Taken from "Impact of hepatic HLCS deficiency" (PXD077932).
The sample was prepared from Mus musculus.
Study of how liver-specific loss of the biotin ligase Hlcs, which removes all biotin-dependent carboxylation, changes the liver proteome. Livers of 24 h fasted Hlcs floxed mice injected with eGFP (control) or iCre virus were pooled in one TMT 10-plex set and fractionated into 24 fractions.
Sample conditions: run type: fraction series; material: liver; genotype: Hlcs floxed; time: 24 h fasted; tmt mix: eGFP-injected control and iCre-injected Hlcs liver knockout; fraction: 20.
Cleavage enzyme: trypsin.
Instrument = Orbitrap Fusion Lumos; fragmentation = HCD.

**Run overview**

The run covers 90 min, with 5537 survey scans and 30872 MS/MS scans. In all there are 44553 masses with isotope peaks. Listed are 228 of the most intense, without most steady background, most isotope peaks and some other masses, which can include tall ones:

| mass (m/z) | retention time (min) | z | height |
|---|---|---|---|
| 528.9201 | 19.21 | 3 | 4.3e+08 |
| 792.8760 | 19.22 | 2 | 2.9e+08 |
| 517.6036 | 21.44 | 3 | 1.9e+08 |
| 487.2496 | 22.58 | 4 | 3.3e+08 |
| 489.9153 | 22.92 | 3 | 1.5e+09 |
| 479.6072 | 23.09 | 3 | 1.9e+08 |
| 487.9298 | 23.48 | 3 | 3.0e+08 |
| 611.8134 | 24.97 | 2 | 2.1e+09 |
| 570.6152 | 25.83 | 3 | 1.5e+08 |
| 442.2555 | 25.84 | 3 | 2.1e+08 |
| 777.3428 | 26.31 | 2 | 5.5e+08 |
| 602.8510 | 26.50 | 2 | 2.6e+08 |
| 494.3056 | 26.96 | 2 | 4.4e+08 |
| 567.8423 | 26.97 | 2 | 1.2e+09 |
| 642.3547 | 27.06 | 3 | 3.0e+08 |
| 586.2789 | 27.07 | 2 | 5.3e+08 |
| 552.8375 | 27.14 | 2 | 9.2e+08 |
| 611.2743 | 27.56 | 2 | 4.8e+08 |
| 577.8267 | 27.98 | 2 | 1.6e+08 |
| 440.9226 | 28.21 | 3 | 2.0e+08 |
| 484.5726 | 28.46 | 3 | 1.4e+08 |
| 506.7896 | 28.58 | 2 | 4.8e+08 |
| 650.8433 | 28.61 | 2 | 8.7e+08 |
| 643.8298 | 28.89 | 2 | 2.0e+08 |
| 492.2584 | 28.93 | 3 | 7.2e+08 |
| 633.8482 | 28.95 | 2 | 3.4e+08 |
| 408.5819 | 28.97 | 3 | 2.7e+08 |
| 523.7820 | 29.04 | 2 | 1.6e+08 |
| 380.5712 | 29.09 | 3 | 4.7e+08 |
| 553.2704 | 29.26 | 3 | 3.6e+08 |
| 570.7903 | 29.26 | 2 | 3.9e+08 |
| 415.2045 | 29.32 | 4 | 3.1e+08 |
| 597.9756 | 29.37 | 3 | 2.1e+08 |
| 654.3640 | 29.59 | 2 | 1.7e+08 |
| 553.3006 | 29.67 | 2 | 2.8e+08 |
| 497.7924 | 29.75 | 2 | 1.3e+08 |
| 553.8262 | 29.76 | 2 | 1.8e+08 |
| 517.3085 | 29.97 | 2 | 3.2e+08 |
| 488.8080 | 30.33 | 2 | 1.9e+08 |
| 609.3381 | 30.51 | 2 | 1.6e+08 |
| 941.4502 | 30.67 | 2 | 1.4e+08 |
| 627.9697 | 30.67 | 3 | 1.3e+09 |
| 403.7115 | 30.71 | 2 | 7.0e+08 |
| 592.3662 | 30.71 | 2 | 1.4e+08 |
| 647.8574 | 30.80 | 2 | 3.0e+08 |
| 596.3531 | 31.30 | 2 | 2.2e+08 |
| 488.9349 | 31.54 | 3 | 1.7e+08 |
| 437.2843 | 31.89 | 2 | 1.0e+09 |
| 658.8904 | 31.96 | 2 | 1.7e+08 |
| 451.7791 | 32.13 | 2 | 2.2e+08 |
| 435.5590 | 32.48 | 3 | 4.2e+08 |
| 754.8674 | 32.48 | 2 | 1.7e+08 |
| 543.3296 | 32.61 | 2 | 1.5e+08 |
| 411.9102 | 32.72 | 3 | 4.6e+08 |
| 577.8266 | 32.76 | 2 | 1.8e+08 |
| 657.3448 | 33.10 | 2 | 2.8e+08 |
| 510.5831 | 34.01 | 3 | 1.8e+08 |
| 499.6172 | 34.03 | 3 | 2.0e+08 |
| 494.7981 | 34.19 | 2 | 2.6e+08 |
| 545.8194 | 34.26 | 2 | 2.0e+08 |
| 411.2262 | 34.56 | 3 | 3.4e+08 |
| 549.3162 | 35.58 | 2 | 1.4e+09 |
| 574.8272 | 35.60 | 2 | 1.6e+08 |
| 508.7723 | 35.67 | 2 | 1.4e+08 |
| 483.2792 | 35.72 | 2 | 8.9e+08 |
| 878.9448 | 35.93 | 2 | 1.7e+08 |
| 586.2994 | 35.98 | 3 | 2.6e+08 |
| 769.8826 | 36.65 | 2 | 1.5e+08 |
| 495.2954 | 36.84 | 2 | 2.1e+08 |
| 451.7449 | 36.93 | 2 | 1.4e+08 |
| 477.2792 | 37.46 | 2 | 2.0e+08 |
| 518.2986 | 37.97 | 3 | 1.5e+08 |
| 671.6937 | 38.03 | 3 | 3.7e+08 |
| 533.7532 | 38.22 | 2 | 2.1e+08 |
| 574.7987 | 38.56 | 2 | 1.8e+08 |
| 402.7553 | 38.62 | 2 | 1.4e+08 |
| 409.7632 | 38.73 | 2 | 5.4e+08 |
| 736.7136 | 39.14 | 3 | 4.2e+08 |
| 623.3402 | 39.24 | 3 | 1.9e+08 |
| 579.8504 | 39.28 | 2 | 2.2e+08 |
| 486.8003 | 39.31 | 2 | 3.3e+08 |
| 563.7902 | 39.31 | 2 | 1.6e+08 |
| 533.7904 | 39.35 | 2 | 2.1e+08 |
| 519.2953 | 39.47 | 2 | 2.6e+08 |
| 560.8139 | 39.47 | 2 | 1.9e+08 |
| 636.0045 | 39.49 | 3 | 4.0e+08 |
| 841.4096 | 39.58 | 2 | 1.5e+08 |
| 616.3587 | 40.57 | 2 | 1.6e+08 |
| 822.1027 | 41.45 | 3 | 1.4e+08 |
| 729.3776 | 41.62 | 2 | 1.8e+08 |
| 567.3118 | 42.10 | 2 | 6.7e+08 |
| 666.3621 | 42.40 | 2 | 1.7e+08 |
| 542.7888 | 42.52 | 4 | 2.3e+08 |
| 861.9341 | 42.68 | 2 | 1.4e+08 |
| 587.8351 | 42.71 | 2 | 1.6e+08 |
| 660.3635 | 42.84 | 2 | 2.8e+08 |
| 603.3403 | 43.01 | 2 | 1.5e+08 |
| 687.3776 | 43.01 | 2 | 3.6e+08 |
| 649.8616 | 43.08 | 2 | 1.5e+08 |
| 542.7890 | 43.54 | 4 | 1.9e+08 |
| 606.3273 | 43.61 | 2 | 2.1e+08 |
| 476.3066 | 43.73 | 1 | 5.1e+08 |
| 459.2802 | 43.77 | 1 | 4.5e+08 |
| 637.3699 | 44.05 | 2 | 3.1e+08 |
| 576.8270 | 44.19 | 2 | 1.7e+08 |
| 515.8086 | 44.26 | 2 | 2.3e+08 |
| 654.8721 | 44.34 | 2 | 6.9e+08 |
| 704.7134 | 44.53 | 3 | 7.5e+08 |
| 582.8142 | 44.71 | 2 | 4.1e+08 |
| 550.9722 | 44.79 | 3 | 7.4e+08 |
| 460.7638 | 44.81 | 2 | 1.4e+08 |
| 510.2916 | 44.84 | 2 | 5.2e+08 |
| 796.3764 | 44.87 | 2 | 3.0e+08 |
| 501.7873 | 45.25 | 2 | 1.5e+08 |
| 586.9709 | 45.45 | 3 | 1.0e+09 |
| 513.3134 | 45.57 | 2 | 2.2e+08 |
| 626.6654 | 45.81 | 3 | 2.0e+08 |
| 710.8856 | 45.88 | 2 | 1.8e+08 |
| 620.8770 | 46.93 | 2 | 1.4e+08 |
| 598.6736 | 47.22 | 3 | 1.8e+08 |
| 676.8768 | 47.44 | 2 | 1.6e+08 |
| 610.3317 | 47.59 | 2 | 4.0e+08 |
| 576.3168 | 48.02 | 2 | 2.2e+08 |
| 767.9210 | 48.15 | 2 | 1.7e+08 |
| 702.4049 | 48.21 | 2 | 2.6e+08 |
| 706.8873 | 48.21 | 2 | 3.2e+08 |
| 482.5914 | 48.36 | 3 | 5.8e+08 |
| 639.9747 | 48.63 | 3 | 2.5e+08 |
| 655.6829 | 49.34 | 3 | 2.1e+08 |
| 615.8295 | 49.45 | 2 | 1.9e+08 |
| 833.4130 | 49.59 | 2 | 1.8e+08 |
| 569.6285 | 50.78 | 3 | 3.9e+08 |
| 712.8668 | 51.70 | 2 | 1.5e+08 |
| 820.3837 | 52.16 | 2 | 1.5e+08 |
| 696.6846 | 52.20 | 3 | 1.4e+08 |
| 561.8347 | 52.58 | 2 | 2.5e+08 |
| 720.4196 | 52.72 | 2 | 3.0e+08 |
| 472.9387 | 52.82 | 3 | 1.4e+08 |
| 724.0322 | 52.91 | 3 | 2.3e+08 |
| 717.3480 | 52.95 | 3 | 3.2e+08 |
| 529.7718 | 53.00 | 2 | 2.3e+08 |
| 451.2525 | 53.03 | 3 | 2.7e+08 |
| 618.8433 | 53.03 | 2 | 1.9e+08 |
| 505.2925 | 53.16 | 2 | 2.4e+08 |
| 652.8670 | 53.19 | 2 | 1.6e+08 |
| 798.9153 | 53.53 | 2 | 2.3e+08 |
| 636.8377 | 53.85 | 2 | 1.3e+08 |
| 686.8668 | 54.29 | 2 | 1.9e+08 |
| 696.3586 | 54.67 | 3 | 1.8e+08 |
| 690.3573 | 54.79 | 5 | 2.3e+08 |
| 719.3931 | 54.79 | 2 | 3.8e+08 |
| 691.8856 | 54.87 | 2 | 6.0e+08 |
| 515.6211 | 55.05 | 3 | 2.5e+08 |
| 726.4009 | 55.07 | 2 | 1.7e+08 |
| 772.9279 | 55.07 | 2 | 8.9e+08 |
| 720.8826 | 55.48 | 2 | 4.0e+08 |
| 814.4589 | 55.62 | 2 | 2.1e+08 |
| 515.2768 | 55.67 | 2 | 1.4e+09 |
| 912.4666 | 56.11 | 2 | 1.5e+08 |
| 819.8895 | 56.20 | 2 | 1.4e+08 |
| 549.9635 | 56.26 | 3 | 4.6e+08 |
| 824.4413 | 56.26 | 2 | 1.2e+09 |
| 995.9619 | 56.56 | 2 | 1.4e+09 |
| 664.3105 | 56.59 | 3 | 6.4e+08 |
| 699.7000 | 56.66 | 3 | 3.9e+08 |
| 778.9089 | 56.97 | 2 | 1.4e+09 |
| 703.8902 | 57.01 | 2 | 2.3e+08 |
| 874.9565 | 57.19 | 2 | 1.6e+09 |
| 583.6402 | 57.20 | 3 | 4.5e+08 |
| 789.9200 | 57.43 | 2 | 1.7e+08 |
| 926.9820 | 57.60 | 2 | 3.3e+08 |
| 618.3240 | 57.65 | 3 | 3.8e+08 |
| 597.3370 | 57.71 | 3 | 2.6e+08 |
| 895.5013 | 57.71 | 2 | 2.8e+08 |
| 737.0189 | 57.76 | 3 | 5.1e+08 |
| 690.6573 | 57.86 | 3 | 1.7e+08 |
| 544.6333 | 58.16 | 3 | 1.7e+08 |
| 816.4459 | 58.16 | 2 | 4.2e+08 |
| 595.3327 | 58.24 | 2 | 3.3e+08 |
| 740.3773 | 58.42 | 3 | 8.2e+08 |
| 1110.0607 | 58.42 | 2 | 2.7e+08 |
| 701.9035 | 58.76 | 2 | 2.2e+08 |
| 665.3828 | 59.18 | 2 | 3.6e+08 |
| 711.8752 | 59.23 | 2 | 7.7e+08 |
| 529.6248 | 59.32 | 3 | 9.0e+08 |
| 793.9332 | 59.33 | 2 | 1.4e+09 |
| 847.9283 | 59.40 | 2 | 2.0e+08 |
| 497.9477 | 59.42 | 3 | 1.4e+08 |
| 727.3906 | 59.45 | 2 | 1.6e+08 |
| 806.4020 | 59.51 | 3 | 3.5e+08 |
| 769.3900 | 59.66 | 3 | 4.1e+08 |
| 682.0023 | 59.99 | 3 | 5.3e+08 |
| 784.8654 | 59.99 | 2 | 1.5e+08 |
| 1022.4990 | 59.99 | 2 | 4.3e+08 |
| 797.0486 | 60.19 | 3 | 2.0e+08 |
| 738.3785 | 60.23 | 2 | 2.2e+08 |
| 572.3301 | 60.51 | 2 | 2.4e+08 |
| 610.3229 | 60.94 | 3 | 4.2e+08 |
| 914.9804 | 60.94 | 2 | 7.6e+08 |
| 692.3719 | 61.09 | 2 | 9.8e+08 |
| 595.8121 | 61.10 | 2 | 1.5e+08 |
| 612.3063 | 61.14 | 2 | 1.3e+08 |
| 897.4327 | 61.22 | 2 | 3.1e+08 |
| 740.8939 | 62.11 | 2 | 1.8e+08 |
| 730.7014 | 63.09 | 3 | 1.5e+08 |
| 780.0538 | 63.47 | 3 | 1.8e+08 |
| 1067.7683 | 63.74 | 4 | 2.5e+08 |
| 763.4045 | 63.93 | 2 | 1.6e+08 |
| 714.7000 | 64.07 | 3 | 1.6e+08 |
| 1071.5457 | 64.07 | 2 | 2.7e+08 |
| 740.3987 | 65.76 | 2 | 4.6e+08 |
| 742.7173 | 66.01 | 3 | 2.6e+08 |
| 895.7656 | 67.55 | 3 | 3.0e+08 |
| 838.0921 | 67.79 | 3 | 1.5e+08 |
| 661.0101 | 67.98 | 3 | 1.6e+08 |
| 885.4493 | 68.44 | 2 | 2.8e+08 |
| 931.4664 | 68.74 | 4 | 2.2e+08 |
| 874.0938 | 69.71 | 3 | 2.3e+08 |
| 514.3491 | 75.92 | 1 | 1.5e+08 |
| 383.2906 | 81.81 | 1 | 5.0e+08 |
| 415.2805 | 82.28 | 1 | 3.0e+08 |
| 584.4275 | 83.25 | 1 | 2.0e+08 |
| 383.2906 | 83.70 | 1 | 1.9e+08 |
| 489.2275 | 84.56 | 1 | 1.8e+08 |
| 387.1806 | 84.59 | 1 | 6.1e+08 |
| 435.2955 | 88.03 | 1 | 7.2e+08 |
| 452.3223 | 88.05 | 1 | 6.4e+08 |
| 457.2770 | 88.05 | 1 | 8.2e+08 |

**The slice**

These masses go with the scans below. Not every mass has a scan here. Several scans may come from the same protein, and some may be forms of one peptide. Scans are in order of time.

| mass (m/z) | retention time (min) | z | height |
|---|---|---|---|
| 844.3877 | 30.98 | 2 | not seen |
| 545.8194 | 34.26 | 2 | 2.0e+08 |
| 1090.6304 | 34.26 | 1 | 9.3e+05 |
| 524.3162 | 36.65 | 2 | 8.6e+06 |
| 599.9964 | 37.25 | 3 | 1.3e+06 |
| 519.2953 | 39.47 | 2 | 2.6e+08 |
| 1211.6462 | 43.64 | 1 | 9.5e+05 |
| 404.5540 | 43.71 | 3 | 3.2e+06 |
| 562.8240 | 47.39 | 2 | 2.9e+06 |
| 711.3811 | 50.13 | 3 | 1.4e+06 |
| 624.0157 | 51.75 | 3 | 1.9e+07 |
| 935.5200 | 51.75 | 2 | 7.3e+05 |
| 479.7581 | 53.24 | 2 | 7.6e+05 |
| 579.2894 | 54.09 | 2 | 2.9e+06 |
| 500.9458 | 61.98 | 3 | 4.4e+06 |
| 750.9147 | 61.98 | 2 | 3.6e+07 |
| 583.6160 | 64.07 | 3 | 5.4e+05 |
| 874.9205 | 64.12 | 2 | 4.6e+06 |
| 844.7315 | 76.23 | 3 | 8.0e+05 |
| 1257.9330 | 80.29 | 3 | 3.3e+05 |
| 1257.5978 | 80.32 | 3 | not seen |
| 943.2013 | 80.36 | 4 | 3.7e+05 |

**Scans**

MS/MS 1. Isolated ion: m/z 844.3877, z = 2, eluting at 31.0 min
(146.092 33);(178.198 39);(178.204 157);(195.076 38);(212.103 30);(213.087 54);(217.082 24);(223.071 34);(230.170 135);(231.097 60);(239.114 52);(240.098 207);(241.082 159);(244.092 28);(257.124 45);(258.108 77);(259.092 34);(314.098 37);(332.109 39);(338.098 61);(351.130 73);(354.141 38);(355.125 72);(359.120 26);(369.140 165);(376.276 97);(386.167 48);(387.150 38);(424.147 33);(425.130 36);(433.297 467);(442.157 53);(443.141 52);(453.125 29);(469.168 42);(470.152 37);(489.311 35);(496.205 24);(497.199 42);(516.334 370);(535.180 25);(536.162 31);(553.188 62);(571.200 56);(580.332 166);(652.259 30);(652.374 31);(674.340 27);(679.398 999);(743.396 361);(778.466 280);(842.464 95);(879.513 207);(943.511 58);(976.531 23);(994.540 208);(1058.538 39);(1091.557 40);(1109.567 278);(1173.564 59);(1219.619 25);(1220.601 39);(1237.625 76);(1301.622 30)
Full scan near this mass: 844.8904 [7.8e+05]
Ions assigned: 376.276 -> y1; 433.297 -> y2; 580.332 -> y3; 743.396 -> y4; 842.464 -> y5; 943.511 -> y6; 1058.538 -> y7; 1173.564 -> y8; 1301.622 -> y9; 259.092 -> b2; 387.150 -> b3; 516.334 -> y3-64; 679.398 -> y4-64; 778.466 -> y5-64; 879.513 -> y6-64; 994.540 -> y7-64; 1109.567 -> y8-64; 1237.625 -> y9-64; 241.082 -> b2-18; 369.140 -> b3-18; 497.199 -> b4-18; 231.097 -> a2; 314.098 -> internal-DDT-18; 332.109 -> internal-DDT; 359.120 -> internal-QDD; 386.167 -> internal-EQQ; 230.170 -> tag ion
Best hit: EEQQDDTVYM[+15.9949]GK[+229.1629] (firm)
From: Dynactin subunit 1 (Dctn1, O08788)

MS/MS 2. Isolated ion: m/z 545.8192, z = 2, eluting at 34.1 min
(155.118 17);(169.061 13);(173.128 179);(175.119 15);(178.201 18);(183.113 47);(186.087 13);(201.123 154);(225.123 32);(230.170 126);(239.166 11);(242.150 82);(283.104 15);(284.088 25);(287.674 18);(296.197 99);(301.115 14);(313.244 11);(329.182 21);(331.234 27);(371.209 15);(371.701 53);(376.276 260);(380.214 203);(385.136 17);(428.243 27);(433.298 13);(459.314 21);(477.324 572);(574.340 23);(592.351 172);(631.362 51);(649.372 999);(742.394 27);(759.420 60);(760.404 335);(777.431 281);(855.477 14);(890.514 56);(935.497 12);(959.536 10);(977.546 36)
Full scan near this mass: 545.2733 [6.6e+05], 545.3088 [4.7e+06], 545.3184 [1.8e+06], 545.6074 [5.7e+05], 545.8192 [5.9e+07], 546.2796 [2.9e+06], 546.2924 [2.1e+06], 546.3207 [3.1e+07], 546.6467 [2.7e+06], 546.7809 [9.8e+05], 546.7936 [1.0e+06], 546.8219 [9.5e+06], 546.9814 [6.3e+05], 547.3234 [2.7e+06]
Ions assigned: 376.276 -> y1; 477.324 -> y2; 592.351 -> y3; 649.372 -> y4; 777.431 -> y5; 890.514 -> y6; 977.546 -> y7; 201.123 -> b2; 459.314 -> y2-18; 574.340 -> y3-18; 631.362 -> y4-18; 759.420 -> y5-18; 760.404 -> y5-17; 380.214 -> y5-18^2+; 959.536 -> y7-18; 183.113 -> b2-18; 296.197 -> b3-18; 173.128 -> a2; 186.087 -> internal-QG; 242.150 -> internal-LQ; 301.115 -> internal-QGD; 329.182 -> internal-SLQ; 230.170 -> tag ion
Best hit: LSLQGDTK[+229.1629] (firm)
From: Carboxylesterase 1F (Ces1f, Q91WU0)

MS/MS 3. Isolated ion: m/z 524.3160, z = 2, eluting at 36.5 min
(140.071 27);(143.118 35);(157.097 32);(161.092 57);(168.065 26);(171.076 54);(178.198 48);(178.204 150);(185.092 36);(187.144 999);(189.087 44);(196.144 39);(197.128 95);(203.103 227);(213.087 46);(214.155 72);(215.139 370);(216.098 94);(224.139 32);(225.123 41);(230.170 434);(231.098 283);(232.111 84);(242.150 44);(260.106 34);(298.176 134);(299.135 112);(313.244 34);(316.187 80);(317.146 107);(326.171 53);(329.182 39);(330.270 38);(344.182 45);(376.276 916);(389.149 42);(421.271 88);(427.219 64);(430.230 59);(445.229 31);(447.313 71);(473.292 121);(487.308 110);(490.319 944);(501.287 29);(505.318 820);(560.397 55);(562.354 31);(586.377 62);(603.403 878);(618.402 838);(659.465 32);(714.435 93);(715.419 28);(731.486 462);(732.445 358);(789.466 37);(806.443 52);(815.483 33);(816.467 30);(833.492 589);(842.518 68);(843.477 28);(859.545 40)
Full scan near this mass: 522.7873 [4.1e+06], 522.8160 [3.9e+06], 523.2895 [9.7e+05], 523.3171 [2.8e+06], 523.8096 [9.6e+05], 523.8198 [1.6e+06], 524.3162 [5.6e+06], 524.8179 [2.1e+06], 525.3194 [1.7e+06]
Ions assigned: 376.276 -> y1; 505.318 -> y2; 618.402 -> y3; 731.486 -> y4; 859.545 -> y5; 189.087 -> b2; 317.146 -> b3; 430.230 -> b4; 487.308 -> y2-18; 842.518 -> y5-17; 421.271 -> y5-18^2+; 171.076 -> b2-18; 299.135 -> b3-18; 161.092 -> a2; 329.182 -> internal-SQL; 230.170 -> tag ion
Best hit: TSQLLEK[+229.1629] (firm)
From: Dynactin subunit 1 (Dctn1, O08788)

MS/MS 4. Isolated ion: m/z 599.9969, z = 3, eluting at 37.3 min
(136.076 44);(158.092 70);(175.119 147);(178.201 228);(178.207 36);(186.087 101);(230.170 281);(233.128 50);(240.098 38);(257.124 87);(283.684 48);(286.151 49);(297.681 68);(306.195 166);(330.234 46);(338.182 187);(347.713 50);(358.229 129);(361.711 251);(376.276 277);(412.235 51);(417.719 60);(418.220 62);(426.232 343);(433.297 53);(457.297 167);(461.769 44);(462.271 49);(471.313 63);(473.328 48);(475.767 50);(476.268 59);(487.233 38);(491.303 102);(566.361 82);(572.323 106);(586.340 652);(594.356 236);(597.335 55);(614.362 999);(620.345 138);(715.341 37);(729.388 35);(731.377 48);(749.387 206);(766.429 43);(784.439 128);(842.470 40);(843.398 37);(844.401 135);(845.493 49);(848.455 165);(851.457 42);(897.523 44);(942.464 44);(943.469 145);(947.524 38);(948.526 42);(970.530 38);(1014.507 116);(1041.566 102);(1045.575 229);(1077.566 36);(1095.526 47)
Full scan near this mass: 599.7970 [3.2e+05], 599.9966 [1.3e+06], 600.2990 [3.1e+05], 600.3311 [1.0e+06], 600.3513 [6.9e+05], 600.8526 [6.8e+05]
Ions assigned: 376.276 -> y1; 491.303 -> y2; 620.345 -> y3; 749.387 -> y4; 848.455 -> y5; 947.524 -> y6; 457.297 -> b2; 594.356 -> b3; 297.681 -> b3^2+; 361.711 -> b4^2+; 851.457 -> b5; 426.232 -> b5^2+; 475.767 -> b6^2+; 731.377 -> y4-18; 417.719 -> b5-17^2+; 566.361 -> a3; 230.170 -> tag ion; 418.220 -> b5-17^2+ M+1; 476.268 -> b6^2+ M+1; 948.526 -> y6 M+1
Best hit: [+229.1629]-LNHQEVVEEDK[+229.1629] (firm)
From: Pre-mRNA-splicing factor SYF2 (Syf2, Q9D198)

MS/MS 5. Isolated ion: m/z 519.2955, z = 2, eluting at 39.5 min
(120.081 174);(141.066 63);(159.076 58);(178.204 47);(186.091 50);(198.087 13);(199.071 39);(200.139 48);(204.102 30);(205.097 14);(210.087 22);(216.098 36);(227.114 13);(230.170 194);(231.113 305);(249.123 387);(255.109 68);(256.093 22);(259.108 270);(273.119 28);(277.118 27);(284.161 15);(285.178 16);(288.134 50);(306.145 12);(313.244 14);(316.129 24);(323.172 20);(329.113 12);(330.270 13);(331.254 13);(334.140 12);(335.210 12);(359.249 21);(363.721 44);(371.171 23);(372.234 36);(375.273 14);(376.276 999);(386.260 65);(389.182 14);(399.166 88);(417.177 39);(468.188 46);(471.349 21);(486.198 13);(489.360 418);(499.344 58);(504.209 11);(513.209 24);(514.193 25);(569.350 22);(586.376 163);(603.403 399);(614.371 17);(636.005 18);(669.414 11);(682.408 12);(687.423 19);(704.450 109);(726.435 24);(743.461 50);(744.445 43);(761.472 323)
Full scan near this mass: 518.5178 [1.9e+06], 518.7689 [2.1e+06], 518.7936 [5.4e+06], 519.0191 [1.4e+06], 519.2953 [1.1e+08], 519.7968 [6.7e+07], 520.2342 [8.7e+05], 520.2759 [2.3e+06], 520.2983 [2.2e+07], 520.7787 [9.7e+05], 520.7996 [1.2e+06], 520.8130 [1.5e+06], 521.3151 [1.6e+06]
Ions assigned: 376.276 -> y1; 489.360 -> y2; 603.403 -> y3; 704.450 -> y4; 761.472 -> y5; 277.118 -> b2; 334.140 -> b3; 359.249 -> y1-17; 471.349 -> y2-18; 586.376 -> y3-17; 687.423 -> y4-17; 743.461 -> y5-18; 744.445 -> y5-17; 372.234 -> y5-18^2+; 259.108 -> b2-18; 316.129 -> b3-18; 417.177 -> b4-18; 249.123 -> a2; 306.145 -> a3; 141.066 -> internal-GT-18; 159.076 -> internal-GT; 198.087 -> internal-TN-18; 205.097 -> internal-FG; 216.098 -> internal-TN; 255.109 -> internal-GTN-18; 273.119 -> internal-GTN; 120.081 -> immonium F; 230.170 -> tag ion
Best hit: EFGTNIK[+229.1629] (firm)
From: Endoplasmin (Hsp90b1, P08113)

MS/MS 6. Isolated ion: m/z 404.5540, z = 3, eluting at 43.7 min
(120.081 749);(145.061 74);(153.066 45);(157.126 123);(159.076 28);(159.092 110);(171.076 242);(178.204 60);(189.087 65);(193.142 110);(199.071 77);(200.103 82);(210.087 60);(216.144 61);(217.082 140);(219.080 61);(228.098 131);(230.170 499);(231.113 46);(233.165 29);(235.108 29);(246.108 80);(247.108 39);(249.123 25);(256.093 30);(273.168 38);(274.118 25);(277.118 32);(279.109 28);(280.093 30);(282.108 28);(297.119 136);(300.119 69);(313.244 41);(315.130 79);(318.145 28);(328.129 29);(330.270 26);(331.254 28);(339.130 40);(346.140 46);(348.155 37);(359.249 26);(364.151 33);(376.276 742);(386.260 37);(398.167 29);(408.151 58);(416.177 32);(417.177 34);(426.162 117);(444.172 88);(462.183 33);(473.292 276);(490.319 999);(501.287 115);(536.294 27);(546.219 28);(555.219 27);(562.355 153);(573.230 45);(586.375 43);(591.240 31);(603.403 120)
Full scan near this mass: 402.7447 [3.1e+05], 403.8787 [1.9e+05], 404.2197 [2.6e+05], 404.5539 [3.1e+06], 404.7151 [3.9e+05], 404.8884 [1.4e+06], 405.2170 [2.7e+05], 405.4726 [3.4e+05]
Ions assigned: 376.276 -> y1; 490.319 -> y2; 603.403 -> y3; 145.061 -> b2; 246.108 -> b3; 462.183 -> b5; 359.249 -> y1-17; 473.292 -> y2-17; 586.375 -> y3-17; 228.098 -> b3-18; 315.130 -> b4-18; 444.172 -> b5-18; 591.240 -> b6-18; 159.076 -> internal-GT; 171.076 -> internal-TS-18; 189.087 -> internal-TS; 199.071 -> internal-SE-18; 217.082 -> internal-SE; 249.123 -> internal-EF-28; 277.118 -> internal-EF; 346.140 -> internal-SEF-18; 364.151 -> internal-SEF; 120.081 -> immonium F; 230.170 -> tag ion
Best hit: SGTSEFLNK[+229.1629] (firm)
From: Endoplasmin (Hsp90b1, P08113)

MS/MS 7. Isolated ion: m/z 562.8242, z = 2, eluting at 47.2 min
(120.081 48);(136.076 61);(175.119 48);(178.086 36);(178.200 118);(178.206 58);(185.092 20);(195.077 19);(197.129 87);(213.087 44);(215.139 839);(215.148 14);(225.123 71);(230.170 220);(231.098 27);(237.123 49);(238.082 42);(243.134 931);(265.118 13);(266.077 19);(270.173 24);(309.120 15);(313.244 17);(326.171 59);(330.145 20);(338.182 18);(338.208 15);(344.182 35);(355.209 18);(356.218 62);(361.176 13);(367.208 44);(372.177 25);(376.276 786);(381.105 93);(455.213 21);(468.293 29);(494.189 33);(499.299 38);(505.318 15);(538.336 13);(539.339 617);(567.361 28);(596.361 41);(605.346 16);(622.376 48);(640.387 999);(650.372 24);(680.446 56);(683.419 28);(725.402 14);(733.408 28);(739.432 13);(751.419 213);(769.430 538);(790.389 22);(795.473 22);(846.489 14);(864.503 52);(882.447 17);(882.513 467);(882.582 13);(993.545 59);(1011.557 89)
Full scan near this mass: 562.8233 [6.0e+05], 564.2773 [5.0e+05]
Ions assigned: 376.276 -> y1; 539.339 -> y2; 640.387 -> y3; 769.430 -> y4; 882.513 -> y5; 1011.557 -> y6; 243.134 -> b2; 356.218 -> b3; 622.376 -> y3-18; 751.419 -> y4-18; 864.503 -> y5-18; 993.545 -> y6-18; 225.123 -> b2-18; 338.208 -> b3-18; 215.139 -> a2; 213.087 -> internal-ET-18; 231.098 -> internal-ET; 237.123 -> internal-TY-28; 265.118 -> internal-TY; 326.171 -> internal-LET-18; 344.182 -> internal-LET; 372.177 -> internal-ELE; 136.076 -> immonium Y; 230.170 -> tag ion
Best hit: IELETYK[+229.1629] (firm)
From: Coiled-coil domain-containing protein 6 (Ccdc6, D3YZP9)

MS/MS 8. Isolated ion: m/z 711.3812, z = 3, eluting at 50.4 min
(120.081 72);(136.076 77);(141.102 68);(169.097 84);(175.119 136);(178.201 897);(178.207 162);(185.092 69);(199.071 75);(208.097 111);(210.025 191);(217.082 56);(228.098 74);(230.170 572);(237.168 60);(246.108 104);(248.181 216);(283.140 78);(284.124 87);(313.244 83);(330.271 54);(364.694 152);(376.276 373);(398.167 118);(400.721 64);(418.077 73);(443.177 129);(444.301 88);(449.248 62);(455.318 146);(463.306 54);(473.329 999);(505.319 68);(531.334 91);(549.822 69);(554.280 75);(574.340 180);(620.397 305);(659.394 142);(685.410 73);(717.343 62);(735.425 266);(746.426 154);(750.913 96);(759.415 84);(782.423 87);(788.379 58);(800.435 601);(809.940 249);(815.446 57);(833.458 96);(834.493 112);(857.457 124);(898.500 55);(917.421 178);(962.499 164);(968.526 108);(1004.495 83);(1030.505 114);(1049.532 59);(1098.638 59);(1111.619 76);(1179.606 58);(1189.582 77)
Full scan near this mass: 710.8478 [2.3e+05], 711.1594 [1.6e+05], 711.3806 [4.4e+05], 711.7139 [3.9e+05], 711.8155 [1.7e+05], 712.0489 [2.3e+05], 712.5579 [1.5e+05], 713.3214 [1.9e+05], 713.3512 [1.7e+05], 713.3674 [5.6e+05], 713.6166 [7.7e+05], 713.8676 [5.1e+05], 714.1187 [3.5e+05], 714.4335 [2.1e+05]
Ions assigned: 376.276 -> y1; 473.329 -> y2; 237.168 -> y2^2+; 620.397 -> y3; 735.425 -> y4; 834.493 -> y5; 455.318 -> b2; 685.410 -> b4; 800.435 -> b5; 400.721 -> b5^2+; 449.248 -> b6^2+; 968.526 -> b7; 782.423 -> b5-18; 330.271 -> a1; 283.140 -> internal-PAN; 284.124 -> internal-DPA; 398.167 -> internal-DPAN; 443.177 -> internal-PTED; 120.081 -> immonium F; 230.170 -> tag ion
Best hit: K[+229.1629]PTEDPANDTVDFPK[+229.1629] (firm)
From: Catenin delta-1 (Ctnnd1, P30999)

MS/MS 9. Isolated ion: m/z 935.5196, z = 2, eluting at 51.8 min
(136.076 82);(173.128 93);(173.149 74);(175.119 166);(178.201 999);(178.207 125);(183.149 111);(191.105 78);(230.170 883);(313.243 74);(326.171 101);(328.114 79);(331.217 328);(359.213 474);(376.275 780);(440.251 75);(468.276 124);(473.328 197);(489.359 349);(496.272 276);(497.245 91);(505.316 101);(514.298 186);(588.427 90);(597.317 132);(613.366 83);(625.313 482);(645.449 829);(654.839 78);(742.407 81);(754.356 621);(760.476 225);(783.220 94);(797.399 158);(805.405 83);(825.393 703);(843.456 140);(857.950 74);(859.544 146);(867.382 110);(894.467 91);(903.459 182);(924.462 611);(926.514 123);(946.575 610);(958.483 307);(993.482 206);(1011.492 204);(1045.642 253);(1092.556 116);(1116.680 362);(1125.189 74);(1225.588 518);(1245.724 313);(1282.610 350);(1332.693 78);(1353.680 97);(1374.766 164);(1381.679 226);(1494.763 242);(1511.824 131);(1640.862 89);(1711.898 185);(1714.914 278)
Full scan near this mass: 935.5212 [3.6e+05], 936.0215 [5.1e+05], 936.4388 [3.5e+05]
Ions assigned: 376.275 -> y1; 489.359 -> y2; 588.427 -> y3; 645.449 -> y4; 760.476 -> y5; 859.544 -> y6; 946.575 -> y7; 1045.642 -> y8; 1116.680 -> y9; 1245.724 -> y10; 1374.766 -> y11; 1511.824 -> y12; 359.213 -> b1; 496.272 -> b2; 625.313 -> b3; 754.356 -> b4; 825.393 -> b5; 924.462 -> b6; 1011.492 -> b7; 1225.588 -> b9; 1282.610 -> b10; 1381.679 -> b11; 1494.763 -> b12; 993.482 -> b7-18; 497.245 -> b7-18^2+; 1092.556 -> b8-18; 331.217 -> a1; 468.276 -> a2; 597.317 -> a3; 797.399 -> a5; 1353.680 -> a11; 926.514 -> p-18^2+; 230.170 -> tag ion
Best hit: [+229.1629]-EHEEAVSVDGVLK[+229.1629] (firm)
From: S-methyl-5'-thioadenosine phosphorylase (Mtap, Q9CQ65)

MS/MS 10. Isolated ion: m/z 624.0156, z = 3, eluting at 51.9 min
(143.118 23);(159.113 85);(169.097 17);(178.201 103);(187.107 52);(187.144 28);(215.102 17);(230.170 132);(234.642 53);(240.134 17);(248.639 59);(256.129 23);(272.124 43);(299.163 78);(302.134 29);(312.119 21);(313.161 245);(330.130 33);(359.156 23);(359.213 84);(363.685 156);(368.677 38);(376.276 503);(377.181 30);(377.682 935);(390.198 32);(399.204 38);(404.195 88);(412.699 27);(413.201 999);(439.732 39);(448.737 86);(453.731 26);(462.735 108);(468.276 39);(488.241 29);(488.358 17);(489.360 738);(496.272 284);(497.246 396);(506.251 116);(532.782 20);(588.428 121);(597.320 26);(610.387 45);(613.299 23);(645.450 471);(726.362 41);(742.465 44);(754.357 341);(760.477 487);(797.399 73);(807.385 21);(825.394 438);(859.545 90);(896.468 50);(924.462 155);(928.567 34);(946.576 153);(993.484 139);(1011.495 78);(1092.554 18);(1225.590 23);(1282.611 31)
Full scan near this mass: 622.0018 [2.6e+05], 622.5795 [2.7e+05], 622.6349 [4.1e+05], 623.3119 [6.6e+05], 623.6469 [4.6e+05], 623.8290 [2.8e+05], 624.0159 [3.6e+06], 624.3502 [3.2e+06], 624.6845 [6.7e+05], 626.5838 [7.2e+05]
The same neutral mass as scan 9, in a different charge state and at about the same time. Shared peaks include that scan's b10, y1, y2, y3, y4, y5, y6 and y7.
Ions assigned: 376.276 -> y1; 489.360 -> y2; 588.428 -> y3; 645.450 -> y4; 760.477 -> y5; 859.545 -> y6; 946.576 -> y7; 359.213 -> b1; 496.272 -> b2; 248.639 -> b2^2+; 313.161 -> b3^2+; 754.357 -> b4; 377.682 -> b4^2+; 825.394 -> b5; 413.201 -> b5^2+; 924.462 -> b6; 462.735 -> b6^2+; 1011.495 -> b7; 506.251 -> b7^2+; 1225.590 -> b9; 613.299 -> b9^2+; 1282.611 -> b10; 742.465 -> y5-18; 928.567 -> y7-18; 368.677 -> b4-18^2+; 807.385 -> b5-18; 404.195 -> b5-18^2+; 453.731 -> b6-18^2+; 993.484 -> b7-18; 497.246 -> b7-18^2+; 1092.554 -> b8-18; 468.276 -> a2; 597.320 -> a3; 726.362 -> a4; 797.399 -> a5; 896.468 -> a6; 159.113 -> internal-VS-28; 169.097 -> internal-VS-18; 187.107 -> internal-VS; 215.102 -> internal-VD; 272.124 -> internal-VDG; 302.134 -> internal-SVD; 312.119 -> internal-EEA-18; 330.130 -> internal-EEA; 359.156 -> internal-SVDG; 230.170 -> tag ion
Best hit: [+229.1629]-EHEEAVSVDGVLK[+229.1629] (firm)
From: S-methyl-5'-thioadenosine phosphorylase (Mtap, Q9CQ65)

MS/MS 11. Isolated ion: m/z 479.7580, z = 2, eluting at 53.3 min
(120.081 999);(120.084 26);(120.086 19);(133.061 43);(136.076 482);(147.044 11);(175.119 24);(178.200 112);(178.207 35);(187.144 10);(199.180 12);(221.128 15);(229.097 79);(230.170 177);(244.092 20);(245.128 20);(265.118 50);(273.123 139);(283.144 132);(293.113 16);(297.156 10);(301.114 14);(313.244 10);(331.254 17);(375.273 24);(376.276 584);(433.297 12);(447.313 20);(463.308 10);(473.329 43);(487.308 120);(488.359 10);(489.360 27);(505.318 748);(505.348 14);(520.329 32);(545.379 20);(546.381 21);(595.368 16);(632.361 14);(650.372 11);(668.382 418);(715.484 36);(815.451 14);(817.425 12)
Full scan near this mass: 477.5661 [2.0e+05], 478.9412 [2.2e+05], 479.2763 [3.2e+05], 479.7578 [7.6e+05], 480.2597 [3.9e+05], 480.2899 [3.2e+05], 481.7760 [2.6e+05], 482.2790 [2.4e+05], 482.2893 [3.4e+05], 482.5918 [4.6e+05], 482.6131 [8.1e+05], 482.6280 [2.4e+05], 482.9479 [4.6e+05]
Ions assigned: none
Best hit: none found

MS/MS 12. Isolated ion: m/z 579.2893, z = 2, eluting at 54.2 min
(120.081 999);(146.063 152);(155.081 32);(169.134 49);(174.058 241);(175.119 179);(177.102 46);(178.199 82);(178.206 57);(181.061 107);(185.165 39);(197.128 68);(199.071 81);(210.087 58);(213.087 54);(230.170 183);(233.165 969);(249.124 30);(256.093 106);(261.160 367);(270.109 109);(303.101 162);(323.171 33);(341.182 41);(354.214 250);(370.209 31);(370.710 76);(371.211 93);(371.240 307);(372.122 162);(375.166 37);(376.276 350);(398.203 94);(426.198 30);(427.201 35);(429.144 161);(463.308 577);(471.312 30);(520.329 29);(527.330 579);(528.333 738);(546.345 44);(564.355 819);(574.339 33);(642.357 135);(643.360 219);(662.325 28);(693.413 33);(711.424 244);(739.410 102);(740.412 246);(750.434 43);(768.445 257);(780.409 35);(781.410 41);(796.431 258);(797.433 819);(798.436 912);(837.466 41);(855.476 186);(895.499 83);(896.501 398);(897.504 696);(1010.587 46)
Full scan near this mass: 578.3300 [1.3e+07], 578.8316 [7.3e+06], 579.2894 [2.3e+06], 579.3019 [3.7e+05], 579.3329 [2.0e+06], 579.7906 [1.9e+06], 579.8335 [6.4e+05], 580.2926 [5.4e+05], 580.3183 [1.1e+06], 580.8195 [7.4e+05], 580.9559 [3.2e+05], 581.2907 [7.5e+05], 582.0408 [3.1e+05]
Ions assigned: 376.276 -> y1; 463.308 -> y2; 564.355 -> y3; 711.424 -> y4; 768.445 -> y5; 855.476 -> y6; 174.058 -> b1; 303.101 -> b2; 546.345 -> y3-18; 693.413 -> y4-18; 750.434 -> y5-18; 837.466 -> y6-18; 372.122 -> b3-18; 429.144 -> b4-18; 146.063 -> a1; 120.081 -> immonium F; 230.170 -> tag ion
Best hit: [+42.0106]-MESGFTSK[+229.1629] (firm)
From: Nicotinamide N-methyltransferase (Nnmt, O55239)

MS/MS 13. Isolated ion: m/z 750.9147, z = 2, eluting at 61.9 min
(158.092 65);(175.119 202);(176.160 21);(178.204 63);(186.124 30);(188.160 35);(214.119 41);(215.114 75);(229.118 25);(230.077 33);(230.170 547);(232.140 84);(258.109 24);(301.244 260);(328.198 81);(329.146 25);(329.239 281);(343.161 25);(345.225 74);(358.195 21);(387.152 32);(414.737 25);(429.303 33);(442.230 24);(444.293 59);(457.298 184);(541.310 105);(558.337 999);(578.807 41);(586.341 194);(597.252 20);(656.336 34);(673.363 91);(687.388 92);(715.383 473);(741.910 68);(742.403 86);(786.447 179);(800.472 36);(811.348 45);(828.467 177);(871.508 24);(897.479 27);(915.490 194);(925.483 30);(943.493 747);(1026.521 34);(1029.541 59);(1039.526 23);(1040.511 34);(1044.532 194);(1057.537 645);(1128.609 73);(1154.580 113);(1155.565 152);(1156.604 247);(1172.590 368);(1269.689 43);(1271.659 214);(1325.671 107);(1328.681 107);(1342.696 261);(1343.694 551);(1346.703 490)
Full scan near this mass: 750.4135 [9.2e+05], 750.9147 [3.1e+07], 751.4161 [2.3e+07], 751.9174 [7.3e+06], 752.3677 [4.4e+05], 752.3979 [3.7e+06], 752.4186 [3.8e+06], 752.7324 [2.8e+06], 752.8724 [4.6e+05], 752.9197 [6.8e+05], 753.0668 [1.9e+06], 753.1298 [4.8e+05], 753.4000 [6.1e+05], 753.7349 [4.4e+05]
Ions assigned: 175.119 -> y1; 232.140 -> y2; 345.225 -> y3; 444.293 -> y4; 558.337 -> y5; 673.363 -> y6; 786.447 -> y7; 915.490 -> y8; 1044.532 -> y9; 1172.590 -> y10; 329.239 -> b1; 457.298 -> b2; 586.341 -> b3; 715.383 -> b4; 828.467 -> b5; 943.493 -> b6; 1057.537 -> b7; 1156.604 -> b8; 1269.689 -> b9; 158.092 -> y1-17; 215.114 -> y2-17; 328.198 -> y3-17; 541.310 -> y5-17; 656.336 -> y6-17; 897.479 -> y8-18; 1026.521 -> y9-18; 1154.580 -> y10-18; 1155.565 -> y10-17; 925.483 -> b6-18; 1039.526 -> b7-18; 1040.511 -> b7-17; 301.244 -> a1; 429.303 -> a2; 687.388 -> a4; 800.472 -> a5; 1029.541 -> a7; 1128.609 -> a8; 741.910 -> p-18^2+; 742.403 -> p-17^2+; 186.124 -> internal-NV-28; 214.119 -> internal-NV; 229.118 -> internal-ID; 230.077 -> internal-DN; 258.109 -> internal-QE; 329.146 -> internal-DNV; 343.161 -> internal-IDN; 387.152 -> internal-QEE; 442.230 -> internal-IDNV; 230.170 -> tag ion
Best hit: [+229.1629]-VQEEIDNVIGR (firm)
From: Cytochrome P450, family 2, subfamily c, polypeptide 68 (Cyp2c68, K7N6C2)

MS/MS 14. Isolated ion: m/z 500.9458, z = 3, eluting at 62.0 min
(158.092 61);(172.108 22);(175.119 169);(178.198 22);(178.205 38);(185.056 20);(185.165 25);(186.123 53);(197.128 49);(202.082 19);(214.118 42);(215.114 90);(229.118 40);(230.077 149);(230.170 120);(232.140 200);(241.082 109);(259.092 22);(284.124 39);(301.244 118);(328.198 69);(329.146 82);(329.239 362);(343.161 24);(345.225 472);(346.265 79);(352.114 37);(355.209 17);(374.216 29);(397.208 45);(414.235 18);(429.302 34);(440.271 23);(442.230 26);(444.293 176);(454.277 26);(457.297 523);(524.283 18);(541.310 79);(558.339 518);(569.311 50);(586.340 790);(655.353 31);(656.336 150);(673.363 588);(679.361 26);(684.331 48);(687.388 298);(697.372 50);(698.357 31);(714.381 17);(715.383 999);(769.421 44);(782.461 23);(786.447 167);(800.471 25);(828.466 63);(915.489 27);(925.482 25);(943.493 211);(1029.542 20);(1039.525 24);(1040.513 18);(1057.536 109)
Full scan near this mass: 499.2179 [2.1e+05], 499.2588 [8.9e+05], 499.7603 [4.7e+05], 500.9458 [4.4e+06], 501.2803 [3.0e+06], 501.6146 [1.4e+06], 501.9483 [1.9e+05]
Same neutral mass as scan 13, at another charge and at about the same time. Shared peaks include that scan's y1, y2, y3, y4, y5, y6, y7 and y8.
Ions assigned: 175.119 -> y1; 232.140 -> y2; 345.225 -> y3; 444.293 -> y4; 558.339 -> y5; 673.363 -> y6; 786.447 -> y7; 915.489 -> y8; 329.239 -> b1; 457.297 -> b2; 586.340 -> b3; 715.383 -> b4; 828.466 -> b5; 943.493 -> b6; 1057.536 -> b7; 158.092 -> y1-17; 215.114 -> y2-17; 328.198 -> y3-17; 541.310 -> y5-17; 655.353 -> y6-18; 656.336 -> y6-17; 769.421 -> y7-17; 440.271 -> b2-17; 569.311 -> b3-17; 697.372 -> b4-18; 698.357 -> b4-17; 925.482 -> b6-18; 1039.525 -> b7-18; 1040.513 -> b7-17; 301.244 -> a1; 429.302 -> a2; 687.388 -> a4; 800.471 -> a5; 1029.542 -> a7; 186.123 -> internal-NV-28; 202.082 -> internal-DN-28; 214.118 -> internal-NV; 229.118 -> internal-ID; 230.077 -> internal-DN; 241.082 -> internal-EE-18; 259.092 -> internal-EE; 329.146 -> internal-DNV; 343.161 -> internal-IDN; 442.230 -> internal-IDNV; 230.170 -> tag ion
Best hit: [+229.1629]-VQEEIDNVIGR (firm)
From: Cytochrome P450, family 2, subfamily c, polypeptide 68 (Cyp2c68, K7N6C2)

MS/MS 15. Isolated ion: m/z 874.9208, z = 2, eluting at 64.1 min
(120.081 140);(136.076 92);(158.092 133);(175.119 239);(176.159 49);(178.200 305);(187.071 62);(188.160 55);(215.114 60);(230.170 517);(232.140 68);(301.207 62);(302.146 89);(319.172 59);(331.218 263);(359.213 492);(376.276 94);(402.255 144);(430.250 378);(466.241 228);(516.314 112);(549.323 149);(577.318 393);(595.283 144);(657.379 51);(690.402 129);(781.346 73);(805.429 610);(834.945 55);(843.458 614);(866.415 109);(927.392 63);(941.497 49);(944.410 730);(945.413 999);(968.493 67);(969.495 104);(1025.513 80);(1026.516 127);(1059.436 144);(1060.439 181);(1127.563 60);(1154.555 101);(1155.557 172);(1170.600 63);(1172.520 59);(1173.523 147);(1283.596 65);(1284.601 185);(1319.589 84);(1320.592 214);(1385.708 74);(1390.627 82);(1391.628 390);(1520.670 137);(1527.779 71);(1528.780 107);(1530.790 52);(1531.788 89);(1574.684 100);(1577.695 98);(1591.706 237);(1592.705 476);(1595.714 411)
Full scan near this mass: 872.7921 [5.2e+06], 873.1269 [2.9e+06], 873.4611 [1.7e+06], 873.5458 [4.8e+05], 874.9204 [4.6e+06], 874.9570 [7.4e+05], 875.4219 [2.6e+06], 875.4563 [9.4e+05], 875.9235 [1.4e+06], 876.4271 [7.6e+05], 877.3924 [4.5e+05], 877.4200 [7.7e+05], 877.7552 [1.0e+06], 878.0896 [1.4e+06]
Ions assigned: 175.119 -> y1; 232.140 -> y2; 319.172 -> y3; 466.241 -> y4; 595.283 -> y5; 781.346 -> y7; 944.410 -> y8; 1059.436 -> y9; 1172.520 -> y10; 1319.589 -> y11; 1390.627 -> y12; 359.213 -> b1; 430.250 -> b2; 577.318 -> b3; 690.402 -> b4; 805.429 -> b5; 968.493 -> b6; 1025.513 -> b7; 1154.555 -> b8; 1283.596 -> b9; 158.092 -> y1-17; 215.114 -> y2-17; 302.146 -> y3-17; 927.392 -> y8-17; 331.218 -> a1; 402.255 -> a2; 549.323 -> a3; 866.415 -> p-17^2+; 187.071 -> internal-GE; 120.081 -> immonium F; 136.076 -> immonium Y; 230.170 -> tag ion; 1060.439 -> y9 M+1
Best hit: [+229.1629]-EAFIDYGEEFSGR (firm)
From: Cytochrome P450, family 2, subfamily c, polypeptide 68 (Cyp2c68, K7N6C2)

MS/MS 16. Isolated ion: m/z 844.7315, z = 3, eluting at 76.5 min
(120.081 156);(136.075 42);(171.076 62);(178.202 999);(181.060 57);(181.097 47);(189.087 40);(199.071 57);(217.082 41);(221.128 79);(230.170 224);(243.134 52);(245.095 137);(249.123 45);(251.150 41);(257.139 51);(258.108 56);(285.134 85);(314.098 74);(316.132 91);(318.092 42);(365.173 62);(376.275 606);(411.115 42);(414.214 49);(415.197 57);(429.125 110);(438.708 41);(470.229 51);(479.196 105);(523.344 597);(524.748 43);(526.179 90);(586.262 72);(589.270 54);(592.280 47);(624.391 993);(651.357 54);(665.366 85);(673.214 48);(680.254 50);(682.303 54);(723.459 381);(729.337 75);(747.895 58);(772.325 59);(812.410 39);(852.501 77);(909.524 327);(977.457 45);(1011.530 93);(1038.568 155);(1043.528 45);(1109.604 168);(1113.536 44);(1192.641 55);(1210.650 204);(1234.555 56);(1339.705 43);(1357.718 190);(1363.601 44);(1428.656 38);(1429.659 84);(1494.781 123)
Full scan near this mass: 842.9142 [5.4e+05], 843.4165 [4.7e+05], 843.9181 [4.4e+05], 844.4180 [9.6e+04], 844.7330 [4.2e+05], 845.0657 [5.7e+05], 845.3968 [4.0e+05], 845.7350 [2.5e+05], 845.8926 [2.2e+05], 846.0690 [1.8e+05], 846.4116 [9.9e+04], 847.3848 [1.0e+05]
Ions assigned: 376.275 -> y1; 523.344 -> y2; 624.391 -> y3; 723.459 -> y4; 852.501 -> y5; 909.524 -> y6; 1038.568 -> y7; 1109.604 -> y8; 1210.650 -> y9; 1357.718 -> y10; 1494.781 -> y11; 747.895 -> y11^2+; 1043.528 -> y16^2+; 217.082 -> b2; 1192.641 -> y9-18; 1339.705 -> y10-18; 1011.530 -> y16-64^2+; 199.071 -> b2-18; 314.098 -> b3-18; 429.125 -> b4-18; 526.179 -> b5-18; 673.214 -> b6-18; 189.087 -> a2; 221.128 -> internal-FT-28; 245.095 -> internal-PM[+15.9949]; 249.123 -> internal-FT; 251.150 -> internal-IH; 257.139 -> internal-HF-28; 258.108 -> internal-AEG; 285.134 -> internal-HF; 316.132 -> internal-PM[+15.9949]A; 318.092 -> internal-SDD; 414.214 -> internal-YIH; 479.196 -> internal-PM[+15.9949]AY; 592.280 -> internal-PM[+15.9949]AYI; 729.337 -> internal-PM[+15.9949]AYIH; 120.081 -> immonium F; 136.075 -> immonium Y; 230.170 -> tag ion
Best hit: ESDDPM[+15.9949]AYIHFTAEGEVTFK[+229.1629] (firm)
From: Endoplasmin (Hsp90b1, P08113)

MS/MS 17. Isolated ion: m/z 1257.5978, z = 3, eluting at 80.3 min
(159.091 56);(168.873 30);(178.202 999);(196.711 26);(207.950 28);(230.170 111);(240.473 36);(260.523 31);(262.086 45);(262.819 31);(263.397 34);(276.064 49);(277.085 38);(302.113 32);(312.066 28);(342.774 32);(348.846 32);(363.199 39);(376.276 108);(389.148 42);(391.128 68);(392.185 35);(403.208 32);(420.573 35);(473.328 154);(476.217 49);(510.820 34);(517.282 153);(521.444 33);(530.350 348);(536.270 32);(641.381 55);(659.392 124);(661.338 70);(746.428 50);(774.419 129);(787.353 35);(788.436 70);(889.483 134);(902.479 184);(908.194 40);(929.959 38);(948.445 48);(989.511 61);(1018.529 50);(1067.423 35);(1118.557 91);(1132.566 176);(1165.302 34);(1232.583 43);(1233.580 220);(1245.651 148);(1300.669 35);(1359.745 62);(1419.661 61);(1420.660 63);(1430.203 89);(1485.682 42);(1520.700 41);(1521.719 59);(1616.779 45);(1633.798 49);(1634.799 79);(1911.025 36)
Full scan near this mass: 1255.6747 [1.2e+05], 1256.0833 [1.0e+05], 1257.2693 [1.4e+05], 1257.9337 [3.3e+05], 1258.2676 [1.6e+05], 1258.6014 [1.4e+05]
Ions assigned: 376.276 -> y1; 473.328 -> y2; 530.350 -> y3; 659.392 -> y4; 788.436 -> y5; 889.483 -> y6; 1018.529 -> y7; 1132.566 -> y8; 1245.651 -> y9; 517.282 -> b3; 661.338 -> b5; 774.419 -> b6; 902.479 -> b7; 989.511 -> b8; 1118.557 -> b9; 1233.580 -> b10; 1419.661 -> b11; 1520.700 -> b12; 1633.798 -> b13; 641.381 -> y4-18; 929.959 -> y14-17^2+; 746.428 -> a6; 262.086 -> internal-NM[+15.9949]; 276.064 -> internal-C[+57.0215]D; 277.085 -> internal-M[+15.9949]E; 302.113 -> internal-DW; 389.148 -> internal-IC[+57.0215]D; 391.128 -> internal-NM[+15.9949]E; 476.217 -> internal-TLNM[+15.9949]; 159.091 -> immonium W; 230.170 -> tag ion; 1420.660 -> b11 M+1; 1634.799 -> b13 M+1
Best hit: [+229.1629]-ATDGSLQSEDWTLNM[+15.9949]EIC[+57.0215]DIINETEEGPK[+229.1629] with an M+1 precursor (fair); [+229.1629]-ATDGSLQSEDWTLN[+0.9840]M[+15.9949]EIC[+57.0215]DIINETEEGPK[+229.1629] (speculative)
The extra dalton could be deamidation or an isotope peak.
From: TOM1-like protein 2 (Tom1l2, Q5SRX1)

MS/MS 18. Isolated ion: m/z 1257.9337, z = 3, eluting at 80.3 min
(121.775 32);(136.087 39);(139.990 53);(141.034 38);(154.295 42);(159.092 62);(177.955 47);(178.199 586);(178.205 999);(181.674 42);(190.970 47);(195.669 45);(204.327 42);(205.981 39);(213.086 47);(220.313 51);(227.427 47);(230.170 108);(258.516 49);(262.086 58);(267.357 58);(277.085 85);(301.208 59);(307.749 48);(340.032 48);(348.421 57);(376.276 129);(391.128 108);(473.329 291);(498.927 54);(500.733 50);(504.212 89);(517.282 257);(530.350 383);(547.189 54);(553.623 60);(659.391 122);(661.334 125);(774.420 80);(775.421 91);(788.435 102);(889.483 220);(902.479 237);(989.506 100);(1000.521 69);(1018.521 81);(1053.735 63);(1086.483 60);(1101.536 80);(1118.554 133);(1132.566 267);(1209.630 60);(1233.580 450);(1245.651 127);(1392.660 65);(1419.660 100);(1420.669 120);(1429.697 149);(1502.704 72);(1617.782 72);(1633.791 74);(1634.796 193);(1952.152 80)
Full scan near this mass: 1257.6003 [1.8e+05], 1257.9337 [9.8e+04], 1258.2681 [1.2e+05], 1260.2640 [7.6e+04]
Ions assigned: 376.276 -> y1; 473.329 -> y2; 530.350 -> y3; 659.391 -> y4; 788.435 -> y5; 889.483 -> y6; 1018.521 -> y7; 1132.566 -> y8; 1245.651 -> y9; 301.208 -> b1; 517.282 -> b3; 661.334 -> b5; 774.420 -> b6; 902.479 -> b7; 989.506 -> b8; 1118.554 -> b9; 1233.580 -> b10; 1419.660 -> b11; 1633.791 -> b13; 1000.521 -> y7-18; 1101.536 -> b9-17; 1502.704 -> b12-18; 262.086 -> internal-NM[+15.9949]; 277.085 -> internal-M[+15.9949]E; 391.128 -> internal-NM[+15.9949]E; 504.212 -> internal-LNM[+15.9949]E; 159.092 -> immonium W; 230.170 -> tag ion; 775.421 -> b6 M+1; 1420.669 -> b11 M+1; 1634.796 -> b13 M+1
Best hit: [+229.1629]-ATDGSLQSEDWTLNM[+15.9949]EIC[+57.0215]DIINETEEGPK[+229.1629] with an M+2 precursor (firm)
From: TOM1-like protein 2 (Tom1l2, Q5SRX1)

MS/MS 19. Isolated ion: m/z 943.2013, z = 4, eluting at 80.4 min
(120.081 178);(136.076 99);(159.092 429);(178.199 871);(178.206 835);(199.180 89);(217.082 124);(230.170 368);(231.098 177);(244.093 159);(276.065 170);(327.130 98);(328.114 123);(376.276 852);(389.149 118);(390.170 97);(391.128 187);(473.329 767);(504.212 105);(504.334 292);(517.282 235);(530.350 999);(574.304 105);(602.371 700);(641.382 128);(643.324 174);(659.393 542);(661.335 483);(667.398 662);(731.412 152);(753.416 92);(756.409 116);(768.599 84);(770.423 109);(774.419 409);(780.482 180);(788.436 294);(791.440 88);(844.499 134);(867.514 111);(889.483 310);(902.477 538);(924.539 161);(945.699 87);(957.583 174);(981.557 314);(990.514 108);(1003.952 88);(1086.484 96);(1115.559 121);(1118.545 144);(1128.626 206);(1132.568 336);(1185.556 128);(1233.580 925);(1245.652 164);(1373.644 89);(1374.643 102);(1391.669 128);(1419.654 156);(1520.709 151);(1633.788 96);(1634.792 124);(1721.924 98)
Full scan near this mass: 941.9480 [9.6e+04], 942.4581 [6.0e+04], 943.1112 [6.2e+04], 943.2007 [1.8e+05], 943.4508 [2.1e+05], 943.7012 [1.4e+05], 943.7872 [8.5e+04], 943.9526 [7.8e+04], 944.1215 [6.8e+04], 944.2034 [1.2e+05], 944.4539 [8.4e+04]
Ions assigned: 376.276 -> y1; 473.329 -> y2; 530.350 -> y3; 659.393 -> y4; 788.436 -> y5; 889.483 -> y6; 1132.568 -> y8; 1245.652 -> y9; 517.282 -> b3; 574.304 -> b4; 661.335 -> b5; 774.419 -> b6; 902.477 -> b7; 1118.545 -> b9; 1233.580 -> b10; 1419.654 -> b11; 1520.709 -> b12; 1633.788 -> b13; 641.382 -> y4-18; 770.423 -> y5-18; 643.324 -> b5-18; 756.409 -> b6-18; 1391.669 -> a11; 217.082 -> internal-TD; 231.098 -> internal-ET; 244.093 -> internal-NE; 276.065 -> internal-C[+57.0215]D; 389.149 -> internal-IC[+57.0215]D; 390.170 -> internal-M[+15.9949]EI; 391.128 -> internal-NM[+15.9949]E; 504.212 -> internal-LNM[+15.9949]E; 159.092 -> immonium W; 230.170 -> tag ion; 1634.792 -> b13 M+1
Best hit: [+229.1629]-ATDGSLQSEDWTLNM[+15.9949]EIC[+57.0215]DIINETEEGPK[+229.1629] (firm)
From: TOM1-like protein 2 (Tom1l2, Q5SRX1)

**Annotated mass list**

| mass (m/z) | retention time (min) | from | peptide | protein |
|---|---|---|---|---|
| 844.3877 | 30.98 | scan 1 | EEQQDDTVYM[+15.9949]GK[+229.1629] | Dctn1 |
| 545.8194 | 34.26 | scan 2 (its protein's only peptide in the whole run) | LSLQGDTK[+229.1629] | Ces1f (rests on one peptide) |
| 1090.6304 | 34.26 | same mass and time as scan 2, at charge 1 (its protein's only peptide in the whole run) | LSLQGDTK[+229.1629] | Ces1f (rests on one peptide) |
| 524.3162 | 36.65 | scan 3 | TSQLLEK[+229.1629] | Dctn1 |
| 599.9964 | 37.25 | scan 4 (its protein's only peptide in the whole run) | [+229.1629]-LNHQEVVEEDK[+229.1629] | Syf2 (rests on one peptide) |
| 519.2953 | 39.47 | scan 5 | EFGTNIK[+229.1629] | Hsp90b1 |
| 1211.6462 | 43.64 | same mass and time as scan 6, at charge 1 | SGTSEFLNK[+229.1629] | Hsp90b1 |
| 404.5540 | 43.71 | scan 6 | SGTSEFLNK[+229.1629] | Hsp90b1 |
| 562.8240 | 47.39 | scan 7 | IELETYK[+229.1629] | Ccdc6 |
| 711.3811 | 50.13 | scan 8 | K[+229.1629]PTEDPANDTVDFPK[+229.1629] | Ctnnd1 |
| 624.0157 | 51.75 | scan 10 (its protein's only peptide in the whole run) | [+229.1629]-EHEEAVSVDGVLK[+229.1629] | Mtap (rests on one peptide) |
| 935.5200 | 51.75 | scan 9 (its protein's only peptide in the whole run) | [+229.1629]-EHEEAVSVDGVLK[+229.1629] | Mtap (rests on one peptide) |
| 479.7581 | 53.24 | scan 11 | unknown | - |
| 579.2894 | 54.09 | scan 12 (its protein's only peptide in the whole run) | [+42.0106]-MESGFTSK[+229.1629] | Nnmt (rests on one peptide) |
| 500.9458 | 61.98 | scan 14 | [+229.1629]-VQEEIDNVIGR | Cyp2c68 |
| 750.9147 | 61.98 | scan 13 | [+229.1629]-VQEEIDNVIGR | Cyp2c68 |
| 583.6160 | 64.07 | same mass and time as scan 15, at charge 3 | [+229.1629]-EAFIDYGEEFSGR | Cyp2c68 |
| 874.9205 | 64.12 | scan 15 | [+229.1629]-EAFIDYGEEFSGR | Cyp2c68 |
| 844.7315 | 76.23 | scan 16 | ESDDPM[+15.9949]AYIHFTAEGEVTFK[+229.1629] | Hsp90b1 |
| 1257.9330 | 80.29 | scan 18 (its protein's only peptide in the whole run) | [+229.1629]-ATDGSLQSEDWTLNM[+15.9949]EIC[+57.0215]DIINETEEGPK[+229.1629] with an M+2 precursor | Tom1l2 (rests on one peptide) |
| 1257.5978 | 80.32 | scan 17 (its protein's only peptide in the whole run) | [+229.1629]-ATDGSLQSEDWTLNM[+15.9949]EIC[+57.0215]DIINETEEGPK[+229.1629] with an M+1 precursor (uncertain) | Tom1l2 (rests on one peptide) |
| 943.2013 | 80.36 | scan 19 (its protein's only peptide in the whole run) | [+229.1629]-ATDGSLQSEDWTLNM[+15.9949]EIC[+57.0215]DIINETEEGPK[+229.1629] | Tom1l2 (rests on one peptide) |

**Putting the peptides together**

- Scans 1 and 3: 2 peptides of Dynactin subunit 1 (Dctn1, O08788). These scans cover residues 1155-1161 and 1239-1250 of its 1281 residues.
- Scans 5, 6 and 16: 3 peptides of Endoplasmin (Hsp90b1, P08113). These scans cover residues 169-177, 365-384 and 487-493 of its 802 residues.
- Scans 13, 14 and 15: 2 peptides of Cytochrome P450, family 2, subfamily c, polypeptide 68 (Cyp2c68, K7N6C2). These scans cover residues 85-97 and 323-333 of its 491 residues.